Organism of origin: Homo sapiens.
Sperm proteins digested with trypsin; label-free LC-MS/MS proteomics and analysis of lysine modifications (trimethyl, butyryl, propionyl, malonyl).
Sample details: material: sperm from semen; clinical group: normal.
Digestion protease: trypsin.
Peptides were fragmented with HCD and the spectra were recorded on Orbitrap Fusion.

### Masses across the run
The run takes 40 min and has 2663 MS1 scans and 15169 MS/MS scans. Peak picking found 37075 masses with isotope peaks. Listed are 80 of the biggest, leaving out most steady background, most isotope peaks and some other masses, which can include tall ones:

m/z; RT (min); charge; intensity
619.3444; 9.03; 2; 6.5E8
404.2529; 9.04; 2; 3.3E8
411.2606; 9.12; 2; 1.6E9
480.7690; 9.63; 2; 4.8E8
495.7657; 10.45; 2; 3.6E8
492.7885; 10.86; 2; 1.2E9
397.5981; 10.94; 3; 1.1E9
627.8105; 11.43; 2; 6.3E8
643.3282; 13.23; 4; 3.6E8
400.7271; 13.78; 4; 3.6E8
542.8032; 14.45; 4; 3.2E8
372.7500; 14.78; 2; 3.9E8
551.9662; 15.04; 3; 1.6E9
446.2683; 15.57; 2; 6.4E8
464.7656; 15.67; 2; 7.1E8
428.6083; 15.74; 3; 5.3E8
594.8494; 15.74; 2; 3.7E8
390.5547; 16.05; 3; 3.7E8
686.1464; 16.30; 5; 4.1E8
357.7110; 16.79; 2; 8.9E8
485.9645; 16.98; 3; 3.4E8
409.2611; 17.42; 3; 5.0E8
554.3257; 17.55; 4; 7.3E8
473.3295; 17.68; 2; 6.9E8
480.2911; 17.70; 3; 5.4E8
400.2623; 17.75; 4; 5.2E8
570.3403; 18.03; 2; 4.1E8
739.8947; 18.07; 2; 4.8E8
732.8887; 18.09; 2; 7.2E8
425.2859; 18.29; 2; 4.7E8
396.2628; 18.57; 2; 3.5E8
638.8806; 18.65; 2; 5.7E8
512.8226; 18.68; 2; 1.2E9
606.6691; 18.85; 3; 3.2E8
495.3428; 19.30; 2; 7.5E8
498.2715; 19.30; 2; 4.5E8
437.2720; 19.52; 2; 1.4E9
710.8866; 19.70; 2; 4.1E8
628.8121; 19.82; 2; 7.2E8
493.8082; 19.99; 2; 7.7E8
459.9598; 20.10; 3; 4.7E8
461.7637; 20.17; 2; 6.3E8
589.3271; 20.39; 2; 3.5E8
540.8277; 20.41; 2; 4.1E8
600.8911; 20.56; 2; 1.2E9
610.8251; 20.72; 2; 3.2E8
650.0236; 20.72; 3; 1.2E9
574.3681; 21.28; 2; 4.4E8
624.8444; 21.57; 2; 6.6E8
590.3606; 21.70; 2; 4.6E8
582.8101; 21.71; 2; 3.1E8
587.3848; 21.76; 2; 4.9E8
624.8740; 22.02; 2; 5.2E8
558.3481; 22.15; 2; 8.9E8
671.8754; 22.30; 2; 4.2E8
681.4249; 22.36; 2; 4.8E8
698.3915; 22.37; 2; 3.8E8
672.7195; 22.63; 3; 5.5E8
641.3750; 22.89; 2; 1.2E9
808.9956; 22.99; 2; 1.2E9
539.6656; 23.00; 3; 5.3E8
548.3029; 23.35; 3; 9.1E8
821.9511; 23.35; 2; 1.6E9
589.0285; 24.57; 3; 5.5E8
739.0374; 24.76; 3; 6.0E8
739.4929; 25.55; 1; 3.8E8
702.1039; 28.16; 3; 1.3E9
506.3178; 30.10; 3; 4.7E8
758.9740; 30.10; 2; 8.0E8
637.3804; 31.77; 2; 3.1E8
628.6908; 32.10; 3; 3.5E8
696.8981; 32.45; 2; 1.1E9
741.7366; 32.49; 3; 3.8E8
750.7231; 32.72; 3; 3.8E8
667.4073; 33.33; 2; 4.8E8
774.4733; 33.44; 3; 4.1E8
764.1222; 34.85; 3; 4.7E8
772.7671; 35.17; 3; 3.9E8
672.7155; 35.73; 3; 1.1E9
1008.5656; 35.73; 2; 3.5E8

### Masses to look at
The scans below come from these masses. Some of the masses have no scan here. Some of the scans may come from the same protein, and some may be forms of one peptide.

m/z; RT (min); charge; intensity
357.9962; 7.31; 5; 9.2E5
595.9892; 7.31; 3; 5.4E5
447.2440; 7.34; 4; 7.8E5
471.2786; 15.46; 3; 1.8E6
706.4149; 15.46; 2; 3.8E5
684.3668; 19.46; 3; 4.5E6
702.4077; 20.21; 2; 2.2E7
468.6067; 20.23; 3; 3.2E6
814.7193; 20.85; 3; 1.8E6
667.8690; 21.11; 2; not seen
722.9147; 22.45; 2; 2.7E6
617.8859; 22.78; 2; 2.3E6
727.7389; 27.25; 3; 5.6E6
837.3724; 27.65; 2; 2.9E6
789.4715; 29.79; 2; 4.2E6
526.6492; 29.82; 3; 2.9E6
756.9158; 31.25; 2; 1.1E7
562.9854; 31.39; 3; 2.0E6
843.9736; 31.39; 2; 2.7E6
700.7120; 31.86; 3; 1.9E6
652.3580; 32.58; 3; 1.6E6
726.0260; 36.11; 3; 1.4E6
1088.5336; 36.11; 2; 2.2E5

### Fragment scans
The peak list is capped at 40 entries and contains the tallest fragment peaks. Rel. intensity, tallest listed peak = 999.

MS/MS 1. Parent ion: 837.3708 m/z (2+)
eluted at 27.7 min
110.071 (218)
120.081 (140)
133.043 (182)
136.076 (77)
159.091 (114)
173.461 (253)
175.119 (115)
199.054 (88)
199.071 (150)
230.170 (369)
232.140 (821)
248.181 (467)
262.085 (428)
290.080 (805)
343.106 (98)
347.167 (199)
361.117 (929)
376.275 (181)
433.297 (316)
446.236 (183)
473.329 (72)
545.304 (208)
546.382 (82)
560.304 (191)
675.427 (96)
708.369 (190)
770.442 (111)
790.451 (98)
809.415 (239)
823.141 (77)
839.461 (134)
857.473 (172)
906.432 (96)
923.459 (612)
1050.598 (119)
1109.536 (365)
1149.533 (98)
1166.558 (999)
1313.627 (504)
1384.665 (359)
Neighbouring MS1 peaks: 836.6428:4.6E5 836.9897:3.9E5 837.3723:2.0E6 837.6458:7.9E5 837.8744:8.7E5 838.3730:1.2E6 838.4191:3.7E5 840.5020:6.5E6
Fragment assignments: y1 at 175.119, y2 at 232.140, y3 at 347.167, y4 at 446.236, y5 at 545.304, y6 at 708.369, y7 at 809.415, y8 at 923.459, y9 at 1109.536, y10 at 1166.558, y11 at 1313.627, y12 at 1384.665, b2 at 290.080, b3 at 361.117, y8-NH3 at 906.432, y10-NH3 at 1149.533, b3-H2O at 343.106, a1 at 133.043, a2 at 262.085, imm. F at 120.081, imm. Y at 136.076, imm. W at 159.091
Peptide matches: {"C[+57.0215]EAFGWNTYVVDGR": "near certain"}
Protein: Transketolase-like protein 1 (TKTL1, P51854)

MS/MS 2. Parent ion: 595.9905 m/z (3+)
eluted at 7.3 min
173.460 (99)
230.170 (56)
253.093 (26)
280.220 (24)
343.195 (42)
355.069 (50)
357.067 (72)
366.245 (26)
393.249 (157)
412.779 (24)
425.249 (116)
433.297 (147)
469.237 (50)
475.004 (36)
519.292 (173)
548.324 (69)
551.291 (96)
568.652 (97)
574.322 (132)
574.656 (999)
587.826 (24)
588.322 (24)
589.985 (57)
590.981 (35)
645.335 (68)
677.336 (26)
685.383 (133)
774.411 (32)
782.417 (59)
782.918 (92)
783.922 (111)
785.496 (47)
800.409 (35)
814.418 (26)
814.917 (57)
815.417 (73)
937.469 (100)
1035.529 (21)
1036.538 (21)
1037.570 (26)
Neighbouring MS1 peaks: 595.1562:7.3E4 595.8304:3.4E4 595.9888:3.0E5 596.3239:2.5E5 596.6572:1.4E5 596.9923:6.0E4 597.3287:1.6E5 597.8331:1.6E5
Fragment assignments: y2 at 433.297, y3 at 548.324, y4 at 685.383, y4 2+ at 343.195, y5 at 800.409, y6 at 937.469, y6 2+ at 469.237, b3 2+ at 425.249, b5 2+ at 551.291, b7 2+ at 677.336, b3-CH4SO at 785.496, b5-CH4SO at 1037.570, parent-CH4SO 3+ at 574.656, parent-H2O 3+ at 589.985, whole tag at 230.170
Peptide matches: {"[+229.1629]-K[+229.1629]M[+15.9949]DHDHDGK[+229.1629]": "near certain"}
Protein: Calaxin (CLXN, Q9HAE3)

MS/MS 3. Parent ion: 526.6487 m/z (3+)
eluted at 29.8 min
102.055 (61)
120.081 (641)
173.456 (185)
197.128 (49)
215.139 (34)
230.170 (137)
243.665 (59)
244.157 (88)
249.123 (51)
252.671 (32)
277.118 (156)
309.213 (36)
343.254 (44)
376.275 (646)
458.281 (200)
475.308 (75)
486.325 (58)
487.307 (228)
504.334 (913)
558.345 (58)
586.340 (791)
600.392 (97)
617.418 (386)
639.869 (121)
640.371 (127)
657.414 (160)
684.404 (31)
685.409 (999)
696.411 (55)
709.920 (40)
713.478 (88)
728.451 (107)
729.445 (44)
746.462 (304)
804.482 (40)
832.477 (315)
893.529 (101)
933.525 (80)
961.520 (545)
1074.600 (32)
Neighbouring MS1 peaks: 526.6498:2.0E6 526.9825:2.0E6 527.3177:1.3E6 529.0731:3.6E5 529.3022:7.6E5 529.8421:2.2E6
Fragment assignments: y1 at 376.275, y2 at 504.334, y2 2+ at 252.671, y3 at 617.418, y3 2+ at 309.213, y4 at 746.462, y5 at 893.529, b1 at 343.254, b2 at 458.281, b3 at 586.340, b4 at 685.409, b5 at 832.477, b6 at 961.520, b7 at 1074.600, y2-H2O at 486.325, y2-NH3 at 487.307, y2-NH3 2+ at 244.157, y3-NH3 at 600.392, y4-H2O at 728.451, a3 at 558.345, a4 at 657.414, a5 at 804.482, a6 at 933.525, FE-CO internal at 249.123, FE internal at 277.118, imm. E at 102.055, imm. F at 120.081, whole tag at 230.170
Peptide matches: {"[+229.1629]-IDQVFEIQK[+229.1629]": "near certain"}
Protein: Hydrocephalus-inducing protein homolog (HYDIN, Q4G0P3)

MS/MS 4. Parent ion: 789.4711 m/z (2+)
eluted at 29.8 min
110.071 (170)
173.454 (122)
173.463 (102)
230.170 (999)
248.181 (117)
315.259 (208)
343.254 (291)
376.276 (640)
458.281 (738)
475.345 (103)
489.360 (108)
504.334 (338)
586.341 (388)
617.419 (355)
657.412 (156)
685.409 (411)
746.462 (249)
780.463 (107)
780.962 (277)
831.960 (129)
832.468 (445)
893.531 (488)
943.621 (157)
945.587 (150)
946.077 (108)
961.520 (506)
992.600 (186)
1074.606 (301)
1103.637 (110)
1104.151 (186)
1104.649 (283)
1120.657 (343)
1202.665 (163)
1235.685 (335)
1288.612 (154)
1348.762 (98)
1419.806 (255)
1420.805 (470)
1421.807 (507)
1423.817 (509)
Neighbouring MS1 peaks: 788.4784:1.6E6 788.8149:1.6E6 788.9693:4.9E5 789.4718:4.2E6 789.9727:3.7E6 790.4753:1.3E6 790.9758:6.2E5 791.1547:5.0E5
The same neutral mass as scan 3, at another charge and at about the same time. The peaks in common include scan 3's b4, b6, b7, y1, y2, y3, y4 and y5.
Fragment assignments: y1 at 376.276, y2 at 504.334, y3 at 617.419, y4 at 746.462, y5 at 893.531, y6 at 992.600, y7 at 1120.657, y8 at 1235.685, b1 at 343.254, b2 at 458.281, b3 at 586.341, b4 at 685.409, b6 at 961.520, b7 at 1074.606, b8 at 1202.665, y7-NH3 at 1103.637, a1 at 315.259, a4 at 657.412, parent-H2O 2+ at 780.463, parent-NH3 2+ at 780.962, whole tag at 230.170
Peptide matches: {"[+229.1629]-IDQVFEIQK[+229.1629]": "near certain"}
Protein: Hydrocephalus-inducing protein homolog (HYDIN, Q4G0P3)

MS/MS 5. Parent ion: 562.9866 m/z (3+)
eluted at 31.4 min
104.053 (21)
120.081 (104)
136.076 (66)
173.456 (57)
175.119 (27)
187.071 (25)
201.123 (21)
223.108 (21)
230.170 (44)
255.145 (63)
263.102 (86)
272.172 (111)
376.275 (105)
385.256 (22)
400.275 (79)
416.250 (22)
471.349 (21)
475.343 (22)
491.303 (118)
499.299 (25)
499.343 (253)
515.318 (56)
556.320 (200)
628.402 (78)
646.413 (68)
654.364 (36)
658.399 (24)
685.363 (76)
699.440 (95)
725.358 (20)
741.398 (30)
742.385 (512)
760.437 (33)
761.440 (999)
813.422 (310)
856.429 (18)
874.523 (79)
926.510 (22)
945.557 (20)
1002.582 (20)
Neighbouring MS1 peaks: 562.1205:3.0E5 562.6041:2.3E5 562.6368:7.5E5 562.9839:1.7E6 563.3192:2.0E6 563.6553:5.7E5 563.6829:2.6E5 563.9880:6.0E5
Fragment assignments: y1 at 175.119, y2 at 272.172, y3 at 385.256, y4 at 499.299, y5 at 556.320, y6 at 685.363, y7 at 742.385, y8 at 813.422, y9 at 926.510, b2 at 400.275, b3 at 499.343, b4 at 646.413, b5 at 761.440, b6 at 874.523, b7 at 945.557, b8 at 1002.582, y2-NH3 at 255.145, y7-NH3 at 725.358, b4-H2O at 628.402, a3 at 471.349, GE internal at 187.071, FD internal at 263.102, imm. F at 120.081, whole tag at 230.170
Peptide matches: {"[+229.1629]-GLVFDIAGEGNLPR": "near certain"}
Protein: Hydrocephalus-inducing protein homolog (HYDIN, Q4G0P3)

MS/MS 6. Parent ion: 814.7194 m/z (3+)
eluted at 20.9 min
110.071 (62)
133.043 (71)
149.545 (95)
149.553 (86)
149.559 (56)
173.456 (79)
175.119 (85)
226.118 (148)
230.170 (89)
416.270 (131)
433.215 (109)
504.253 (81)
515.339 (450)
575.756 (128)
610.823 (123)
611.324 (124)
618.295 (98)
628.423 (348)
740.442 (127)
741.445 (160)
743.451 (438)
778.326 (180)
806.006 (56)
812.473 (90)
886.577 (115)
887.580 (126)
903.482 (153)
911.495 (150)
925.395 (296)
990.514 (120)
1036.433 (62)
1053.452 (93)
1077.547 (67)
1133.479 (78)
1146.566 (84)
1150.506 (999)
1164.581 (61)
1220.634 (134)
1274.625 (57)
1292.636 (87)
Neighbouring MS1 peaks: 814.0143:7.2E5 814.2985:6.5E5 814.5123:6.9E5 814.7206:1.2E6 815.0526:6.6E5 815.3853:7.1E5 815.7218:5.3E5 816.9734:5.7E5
Fragment assignments: y1 at 175.119, y4 at 433.215, y5 at 504.253, y6 at 618.295, y7 at 778.326, y8 at 925.395, y9 at 1053.452, y10 at 1150.506, y10 2+ at 575.756, b2 at 416.270, b3 at 515.339, b4 at 628.423, b5 at 743.451, b6 at 903.482, b7 at 990.514, b8 at 1077.547, b9 at 1164.581, b10 at 1292.636, y9-NH3 at 1036.433, y10-NH3 at 1133.479, b9-H2O at 1146.566, b10-H2O at 1274.625, QP internal at 226.118, imm. C(cam) at 133.043, whole tag at 230.170
Peptide matches: {"[+229.1629]-SVVIDC[+57.0215]SSSQPQFC[+57.0215]NAGSNR": "near certain"}
Protein: Protein Njmu-R1 (C17orf75, Q9HAS0)

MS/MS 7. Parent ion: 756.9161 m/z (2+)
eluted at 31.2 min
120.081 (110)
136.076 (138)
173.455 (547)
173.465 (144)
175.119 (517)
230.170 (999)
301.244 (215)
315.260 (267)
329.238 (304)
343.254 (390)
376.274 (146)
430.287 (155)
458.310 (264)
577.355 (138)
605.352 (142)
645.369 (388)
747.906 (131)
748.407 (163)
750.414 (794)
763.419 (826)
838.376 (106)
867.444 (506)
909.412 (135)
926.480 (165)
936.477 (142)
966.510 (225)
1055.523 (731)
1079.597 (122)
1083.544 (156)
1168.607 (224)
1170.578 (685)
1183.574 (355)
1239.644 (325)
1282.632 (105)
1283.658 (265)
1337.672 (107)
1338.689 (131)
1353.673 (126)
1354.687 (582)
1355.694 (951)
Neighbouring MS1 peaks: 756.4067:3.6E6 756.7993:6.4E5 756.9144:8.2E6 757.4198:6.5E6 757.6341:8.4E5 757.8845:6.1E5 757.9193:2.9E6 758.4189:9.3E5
Fragment assignments: y1 at 175.119, y4 at 458.310, y6 at 750.414, y8 at 936.477, y9 at 1083.544, y10 at 1170.578, b1 at 343.254, b2 at 430.287, b3 at 577.355, b5 at 763.419, b6 at 926.480, b7 at 1055.523, b8 at 1168.607, b9 at 1239.644, a1 at 315.260, parent-H2O 2+ at 747.906, parent-NH3 2+ at 748.407, imm. F at 120.081, imm. Y at 136.076, whole tag at 230.170
Peptide matches: {"[+229.1629]-LSFADYELAVR": "near certain"}
Protein: Calaxin (CLXN, Q9HAE3)

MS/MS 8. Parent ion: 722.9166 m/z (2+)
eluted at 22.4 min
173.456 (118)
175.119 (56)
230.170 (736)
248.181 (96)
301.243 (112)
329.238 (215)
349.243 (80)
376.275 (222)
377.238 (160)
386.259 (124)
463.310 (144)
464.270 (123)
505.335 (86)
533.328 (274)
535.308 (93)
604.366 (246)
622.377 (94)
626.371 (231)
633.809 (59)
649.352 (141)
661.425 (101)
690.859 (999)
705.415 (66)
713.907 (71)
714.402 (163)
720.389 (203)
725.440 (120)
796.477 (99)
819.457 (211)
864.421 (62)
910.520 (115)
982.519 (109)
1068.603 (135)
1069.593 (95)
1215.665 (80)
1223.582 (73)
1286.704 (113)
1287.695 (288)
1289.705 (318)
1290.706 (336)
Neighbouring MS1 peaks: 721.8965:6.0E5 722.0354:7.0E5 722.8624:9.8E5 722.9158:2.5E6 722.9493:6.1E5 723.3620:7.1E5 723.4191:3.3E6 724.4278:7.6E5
Fragment assignments: y1 at 376.275, y2 at 463.310, y3 at 626.371, y4 at 725.440, y5 at 796.477, y6 at 910.520, b1 at 377.238, b2 at 464.270, b3 at 535.308, b4 at 649.352, b5 at 720.389, b6 at 819.457, b7 at 982.519, a1 at 349.243, parent-H2O 2+ at 713.907, parent-NH3 2+ at 714.402, whole tag at 230.170
Peptide matches: {"[+229.1629]-FSANAVYSK[+229.1629]": "near certain"}
Protein: Hydrocephalus-inducing protein homolog (HYDIN, Q4G0P3)

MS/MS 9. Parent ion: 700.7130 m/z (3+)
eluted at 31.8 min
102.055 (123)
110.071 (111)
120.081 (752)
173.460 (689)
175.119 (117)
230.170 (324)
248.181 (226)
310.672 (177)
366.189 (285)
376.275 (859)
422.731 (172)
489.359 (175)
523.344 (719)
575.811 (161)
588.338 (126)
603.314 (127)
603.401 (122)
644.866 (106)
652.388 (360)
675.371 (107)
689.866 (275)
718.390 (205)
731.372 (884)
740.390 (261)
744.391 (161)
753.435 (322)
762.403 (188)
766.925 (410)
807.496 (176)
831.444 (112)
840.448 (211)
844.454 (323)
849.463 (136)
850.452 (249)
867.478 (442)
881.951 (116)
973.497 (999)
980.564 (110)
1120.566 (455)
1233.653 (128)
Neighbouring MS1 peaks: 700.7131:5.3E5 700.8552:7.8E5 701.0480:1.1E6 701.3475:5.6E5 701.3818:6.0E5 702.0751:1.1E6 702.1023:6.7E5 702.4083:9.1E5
Fragment assignments: y1 at 376.275, y2 at 523.344, y3 at 652.388, y4 at 753.435, y5 at 867.478, y6 at 980.564, b3 at 603.314, b4 at 731.372, b5 at 844.454, b6 at 973.497, b7 at 1120.566, b8 at 1233.653, y5-H2O at 849.463, y5-NH3 at 850.452, imm. E at 102.055, imm. F at 120.081, whole tag at 230.170
Peptide matches: {"[+229.1629]-VC[+57.0215]NQIEFLNTEFK[+229.1629]": "near certain"}
Protein: Interferon-induced protein with tetratricopeptide repeats 3 (IFIT3, O14879)

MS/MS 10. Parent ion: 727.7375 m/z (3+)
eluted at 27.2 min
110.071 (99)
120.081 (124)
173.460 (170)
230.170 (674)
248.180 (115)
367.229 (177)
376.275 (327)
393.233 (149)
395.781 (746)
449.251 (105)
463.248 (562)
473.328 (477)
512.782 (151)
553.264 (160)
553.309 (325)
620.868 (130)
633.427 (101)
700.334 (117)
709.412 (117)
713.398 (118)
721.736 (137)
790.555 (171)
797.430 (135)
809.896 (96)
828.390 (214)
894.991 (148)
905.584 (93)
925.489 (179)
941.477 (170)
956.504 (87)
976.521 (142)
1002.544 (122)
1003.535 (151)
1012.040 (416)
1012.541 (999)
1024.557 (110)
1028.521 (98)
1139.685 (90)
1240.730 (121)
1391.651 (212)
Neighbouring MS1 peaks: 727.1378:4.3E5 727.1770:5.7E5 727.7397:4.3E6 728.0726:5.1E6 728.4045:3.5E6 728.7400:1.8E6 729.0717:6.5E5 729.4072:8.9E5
Fragment assignments: y1 at 376.275, y3 at 790.555, y3 2+ at 395.781, y4 at 905.584, y6 at 1139.685, y7 at 1240.730, y7 2+ at 620.868, y11 2+ at 894.991, b1 at 393.233, b2 at 553.264, b3 at 700.334, b4 at 828.390, b5 at 941.477, b9 at 1391.651, parent-H2O 3+ at 721.736, imm. F at 120.081, whole tag at 230.170
Peptide matches: {"[+229.1629]-YC[+57.0215]FQITSFDGK[+229.1629]K[+229.1629]": "near certain"}
Protein: DCC-interacting protein 13-alpha (APPL1, Q9UKG1)

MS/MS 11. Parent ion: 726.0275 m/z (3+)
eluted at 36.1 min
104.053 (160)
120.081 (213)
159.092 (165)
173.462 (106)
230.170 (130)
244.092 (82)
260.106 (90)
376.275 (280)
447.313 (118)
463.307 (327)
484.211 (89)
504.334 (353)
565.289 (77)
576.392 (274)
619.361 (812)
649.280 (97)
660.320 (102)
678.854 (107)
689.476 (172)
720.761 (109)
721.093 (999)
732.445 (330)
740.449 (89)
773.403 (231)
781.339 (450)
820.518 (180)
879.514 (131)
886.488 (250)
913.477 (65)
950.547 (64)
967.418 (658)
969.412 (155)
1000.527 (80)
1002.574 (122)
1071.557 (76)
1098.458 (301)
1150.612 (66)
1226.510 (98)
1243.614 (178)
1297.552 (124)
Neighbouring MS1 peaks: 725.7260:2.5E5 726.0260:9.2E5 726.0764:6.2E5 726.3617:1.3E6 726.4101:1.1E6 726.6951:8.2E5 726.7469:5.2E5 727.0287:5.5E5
Fragment assignments: y1 at 376.275, y2 at 447.313, y3 at 504.334, y4 at 619.361, y5 at 732.445, y6 at 879.514, y7 at 950.547, b4 at 781.339, b5 at 967.418, b6 at 1098.458, b7 at 1226.510, b8 at 1297.552, N[+0.9840]GA internal at 244.092, MQ internal at 260.106, imm. M at 104.053, imm. F at 120.081, imm. W at 159.092, whole tag at 230.170
Peptide matches: {"[+229.1629]-FC[+57.0215]EDWMQAFLN[+0.9840]GAK[+229.1629]": "near certain"}
Protein: Protein Njmu-R1 (C17orf75, Q9HAS0)

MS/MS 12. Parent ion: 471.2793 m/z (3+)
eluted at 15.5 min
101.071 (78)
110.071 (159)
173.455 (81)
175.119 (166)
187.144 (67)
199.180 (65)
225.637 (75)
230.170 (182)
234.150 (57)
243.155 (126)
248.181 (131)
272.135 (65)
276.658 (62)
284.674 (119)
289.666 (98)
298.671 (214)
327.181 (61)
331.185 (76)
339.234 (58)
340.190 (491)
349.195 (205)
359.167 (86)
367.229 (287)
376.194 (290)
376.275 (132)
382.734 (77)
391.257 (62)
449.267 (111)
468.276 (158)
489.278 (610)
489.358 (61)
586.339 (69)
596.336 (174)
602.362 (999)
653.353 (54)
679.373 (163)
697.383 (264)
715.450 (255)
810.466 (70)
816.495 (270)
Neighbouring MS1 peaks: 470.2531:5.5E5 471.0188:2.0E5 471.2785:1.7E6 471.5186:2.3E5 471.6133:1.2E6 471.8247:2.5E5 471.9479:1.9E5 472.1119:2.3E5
Fragment assignments: y1 at 175.119, y3 at 376.194, y4 at 489.278, y5 at 602.362, y6 at 715.450, y7 at 816.495, b1 at 367.229, b2 at 468.276, b3 at 596.336, b3 2+ at 298.671, b4 at 697.383, b4 2+ at 349.195, b5 at 810.466, y2-NH3 at 272.135, y3-NH3 at 359.167, b2-H2O 2+ at 225.637, b3-H2O 2+ at 289.666, b4-H2O at 679.373, b4-H2O 2+ at 340.190, a1 at 339.234, imm. Q at 101.071, imm. H at 110.071, whole tag at 230.170
Peptide matches: {"[+229.1629]-HTQTILLSNR": "near certain"}
Protein: Hydrocephalus-inducing protein homolog (HYDIN, Q4G0P3)

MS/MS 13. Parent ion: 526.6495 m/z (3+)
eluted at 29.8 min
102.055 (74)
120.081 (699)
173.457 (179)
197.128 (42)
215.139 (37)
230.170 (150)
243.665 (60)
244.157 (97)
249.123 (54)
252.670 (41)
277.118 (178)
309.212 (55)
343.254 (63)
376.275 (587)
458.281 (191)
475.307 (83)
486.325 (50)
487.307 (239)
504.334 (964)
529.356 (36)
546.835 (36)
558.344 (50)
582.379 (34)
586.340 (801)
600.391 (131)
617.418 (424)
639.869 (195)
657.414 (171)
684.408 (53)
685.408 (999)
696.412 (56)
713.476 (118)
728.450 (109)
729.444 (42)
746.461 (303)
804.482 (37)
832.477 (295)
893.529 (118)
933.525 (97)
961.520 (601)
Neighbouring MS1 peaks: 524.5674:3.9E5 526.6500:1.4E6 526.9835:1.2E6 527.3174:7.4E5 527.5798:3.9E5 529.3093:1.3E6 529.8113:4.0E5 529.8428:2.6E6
The same neutral mass as scan 4, at another charge and at about the same time. The peaks in common include that scan's b3, b4, b6, y1, y2, y3, y4 and y5.
Fragment assignments: y1 at 376.275, y2 at 504.334, y2 2+ at 252.670, y3 at 617.418, y3 2+ at 309.212, y4 at 746.461, y5 at 893.529, b1 at 343.254, b2 at 458.281, b3 at 586.340, b4 at 685.408, b5 at 832.477, b6 at 961.520, y2-H2O at 486.325, y2-NH3 at 487.307, y2-NH3 2+ at 244.157, y3-NH3 at 600.391, y4-H2O at 728.450, a3 at 558.344, a4 at 657.414, a5 at 804.482, a6 at 933.525, FE-CO internal at 249.123, FE internal at 277.118, imm. E at 102.055, imm. F at 120.081, whole tag at 230.170
Peptide matches: {"[+229.1629]-IDQVFEIQK[+229.1629]": "near certain"}
Protein: Hydrocephalus-inducing protein homolog (HYDIN, Q4G0P3)

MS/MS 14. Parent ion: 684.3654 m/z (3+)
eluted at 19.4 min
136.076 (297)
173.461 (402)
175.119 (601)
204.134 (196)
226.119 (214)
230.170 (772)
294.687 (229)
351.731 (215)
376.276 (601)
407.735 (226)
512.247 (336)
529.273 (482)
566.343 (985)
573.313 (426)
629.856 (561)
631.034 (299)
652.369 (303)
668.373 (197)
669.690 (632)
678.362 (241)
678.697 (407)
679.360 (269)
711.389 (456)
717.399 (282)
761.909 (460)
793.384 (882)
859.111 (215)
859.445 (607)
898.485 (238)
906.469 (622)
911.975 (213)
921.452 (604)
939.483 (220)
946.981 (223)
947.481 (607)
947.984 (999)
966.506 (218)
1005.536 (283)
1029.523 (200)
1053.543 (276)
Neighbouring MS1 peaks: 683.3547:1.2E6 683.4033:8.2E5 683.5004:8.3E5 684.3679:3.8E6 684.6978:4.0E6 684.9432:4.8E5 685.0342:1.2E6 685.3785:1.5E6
Fragment assignments: y1 at 175.119, y4 at 529.273, y6 at 793.384, y7 at 906.469, y8 at 1005.536, b3 2+ at 294.687, b5 2+ at 407.735, b8 2+ at 573.313, b9 2+ at 629.856, b10 2+ at 711.389, b11 2+ at 761.909, y4-NH3 at 512.247, b6-NH3 at 898.485, b7-NH3 at 1029.523, parent-H2O 3+ at 678.362, PQ internal at 226.119, imm. Y at 136.076, whole tag at 230.170, parent-H2O 3+ isotope at 678.697
Peptide matches: {"[+229.1629]-TTRPETMVIYTPQER": "near certain"}
Protein: Transketolase-like protein 1 (TKTL1, P51854)

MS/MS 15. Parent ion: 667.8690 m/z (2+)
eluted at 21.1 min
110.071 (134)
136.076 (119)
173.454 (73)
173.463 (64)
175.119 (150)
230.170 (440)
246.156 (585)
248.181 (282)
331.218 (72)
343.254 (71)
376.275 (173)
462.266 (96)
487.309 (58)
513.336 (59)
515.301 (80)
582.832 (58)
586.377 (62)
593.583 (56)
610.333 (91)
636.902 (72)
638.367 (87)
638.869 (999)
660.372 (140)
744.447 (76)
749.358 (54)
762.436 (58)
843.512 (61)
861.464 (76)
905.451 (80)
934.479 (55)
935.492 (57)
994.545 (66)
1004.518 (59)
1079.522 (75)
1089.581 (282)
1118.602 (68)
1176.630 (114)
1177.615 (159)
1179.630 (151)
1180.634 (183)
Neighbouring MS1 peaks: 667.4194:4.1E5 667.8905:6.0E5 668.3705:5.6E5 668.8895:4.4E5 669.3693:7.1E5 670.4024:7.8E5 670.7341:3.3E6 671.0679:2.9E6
Fragment assignments: y1 at 175.119, y2 at 246.156, y7 at 749.358, y9 at 905.451, y10 at 1004.518, b1 at 331.218, b3 at 487.309, b4 at 586.377, b6 at 744.447, b7 at 843.512, b9 at 1089.581, whole tag at 230.170
Peptide matches: {"[+229.1629]-TVGVGTVMDAR": "near certain"}
Protein: Glucosamine-6-phosphate deaminase 1 (GNPDA1, P46926) (or a close relative)

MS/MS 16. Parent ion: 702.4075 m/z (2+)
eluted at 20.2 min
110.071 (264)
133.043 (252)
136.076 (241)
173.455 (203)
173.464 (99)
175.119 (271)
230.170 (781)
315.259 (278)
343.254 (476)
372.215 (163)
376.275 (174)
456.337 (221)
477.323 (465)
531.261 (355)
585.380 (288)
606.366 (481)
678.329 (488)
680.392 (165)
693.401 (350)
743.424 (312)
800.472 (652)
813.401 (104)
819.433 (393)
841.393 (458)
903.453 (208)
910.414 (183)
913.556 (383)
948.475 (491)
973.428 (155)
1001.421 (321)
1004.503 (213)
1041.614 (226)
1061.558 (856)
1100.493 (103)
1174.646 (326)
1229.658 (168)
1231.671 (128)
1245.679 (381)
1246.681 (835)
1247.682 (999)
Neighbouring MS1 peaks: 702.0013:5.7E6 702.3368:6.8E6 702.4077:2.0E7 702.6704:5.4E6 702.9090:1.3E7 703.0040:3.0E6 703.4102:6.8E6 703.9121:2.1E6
Fragment assignments: y1 at 175.119, y7 at 819.433, y8 at 948.475, y9 at 1061.558, b1 at 343.254, b2 at 456.337, b3 at 585.380, b5 at 800.472, b6 at 913.556, b7 at 1041.614, a1 at 315.259, parent-H2O 2+ at 693.401, whole tag at 230.170
Peptide matches: {"[+229.1629]-LIESQIQTSR": "near certain"}
Protein: Transketolase-like protein 1 (TKTL1, P51854)
Looks chimeric with: [+229.1629]-GEDFYC[+57.0215]VTC[+57.0215]HETK[+229.1629], 3+, precursor 702.00. Ions: y1 at 376.275, y2 at 477.323, b3 at 531.261, y3 at 606.366, b4 at 678.329, y4 at 743.424, b5 at 841.393, y5 at 903.453, b6 at 1001.421, y6 at 1004.503, b7 at 1100.493

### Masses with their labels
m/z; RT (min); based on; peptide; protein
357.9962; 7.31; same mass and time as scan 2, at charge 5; [+229.1629]-K[+229.1629]M[+15.9949]DHDHDGK[+229.1629]; CLXN
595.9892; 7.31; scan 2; [+229.1629]-K[+229.1629]M[+15.9949]DHDHDGK[+229.1629]; CLXN
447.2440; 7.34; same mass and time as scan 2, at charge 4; [+229.1629]-K[+229.1629]M[+15.9949]DHDHDGK[+229.1629]; CLXN
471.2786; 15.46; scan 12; [+229.1629]-HTQTILLSNR; HYDIN
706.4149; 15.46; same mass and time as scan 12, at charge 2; [+229.1629]-HTQTILLSNR; HYDIN
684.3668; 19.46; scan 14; [+229.1629]-TTRPETMVIYTPQER; TKTL1
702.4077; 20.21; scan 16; [+229.1629]-LIESQIQTSR; TKTL1
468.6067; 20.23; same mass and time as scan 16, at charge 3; [+229.1629]-LIESQIQTSR; TKTL1
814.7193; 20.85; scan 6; [+229.1629]-SVVIDC[+57.0215]SSSQPQFC[+57.0215]NAGSNR; C17orf75
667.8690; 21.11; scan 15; [+229.1629]-TVGVGTVMDAR; GNPDA1 (or a close relative)
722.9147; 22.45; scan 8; [+229.1629]-FSANAVYSK[+229.1629]; HYDIN
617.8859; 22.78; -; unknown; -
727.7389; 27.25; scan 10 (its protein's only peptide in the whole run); [+229.1629]-YC[+57.0215]FQITSFDGK[+229.1629]K[+229.1629]; APPL1 (rests on one peptide)
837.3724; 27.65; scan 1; C[+57.0215]EAFGWNTYVVDGR; TKTL1
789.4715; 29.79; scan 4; [+229.1629]-IDQVFEIQK[+229.1629]; HYDIN
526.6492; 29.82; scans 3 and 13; [+229.1629]-IDQVFEIQK[+229.1629]; HYDIN
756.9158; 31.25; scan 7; [+229.1629]-LSFADYELAVR; CLXN
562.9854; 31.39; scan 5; [+229.1629]-GLVFDIAGEGNLPR; HYDIN
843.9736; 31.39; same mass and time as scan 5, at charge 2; [+229.1629]-GLVFDIAGEGNLPR; HYDIN
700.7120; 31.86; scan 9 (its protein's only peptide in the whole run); [+229.1629]-VC[+57.0215]NQIEFLNTEFK[+229.1629]; IFIT3 (rests on one peptide)
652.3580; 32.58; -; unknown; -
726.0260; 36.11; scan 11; [+229.1629]-FC[+57.0215]EDWMQAFLN[+0.9840]GAK[+229.1629]; C17orf75
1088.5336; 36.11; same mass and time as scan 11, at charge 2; [+229.1629]-FC[+57.0215]EDWMQAFLN[+0.9840]GAK[+229.1629]; C17orf75

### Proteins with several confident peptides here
- Scans 1, 14 and 16: 3 peptides of Transketolase-like protein 1 (TKTL1, P51854). These scans cover residues 177-190, 247-256 and 446-460 of its 596 residues.
- Scans 2 and 7: 2 peptides of Calaxin (CLXN, Q9HAE3). These scans cover residues 156-175 of its 211 residues.
- Scans 3, 4, 5, 8, 12 and 13: 4 peptides of Hydrocephalus-inducing protein homolog (HYDIN, Q4G0P3). These scans cover residues 2688-2696, 3159-3167, 3463-3476 and 4645-4654 of its 5121 residues.
- Scans 6 and 11: 2 peptides of Protein Njmu-R1 (C17orf75, Q9HAS0). These scans cover residues 275-308 of its 396 residues.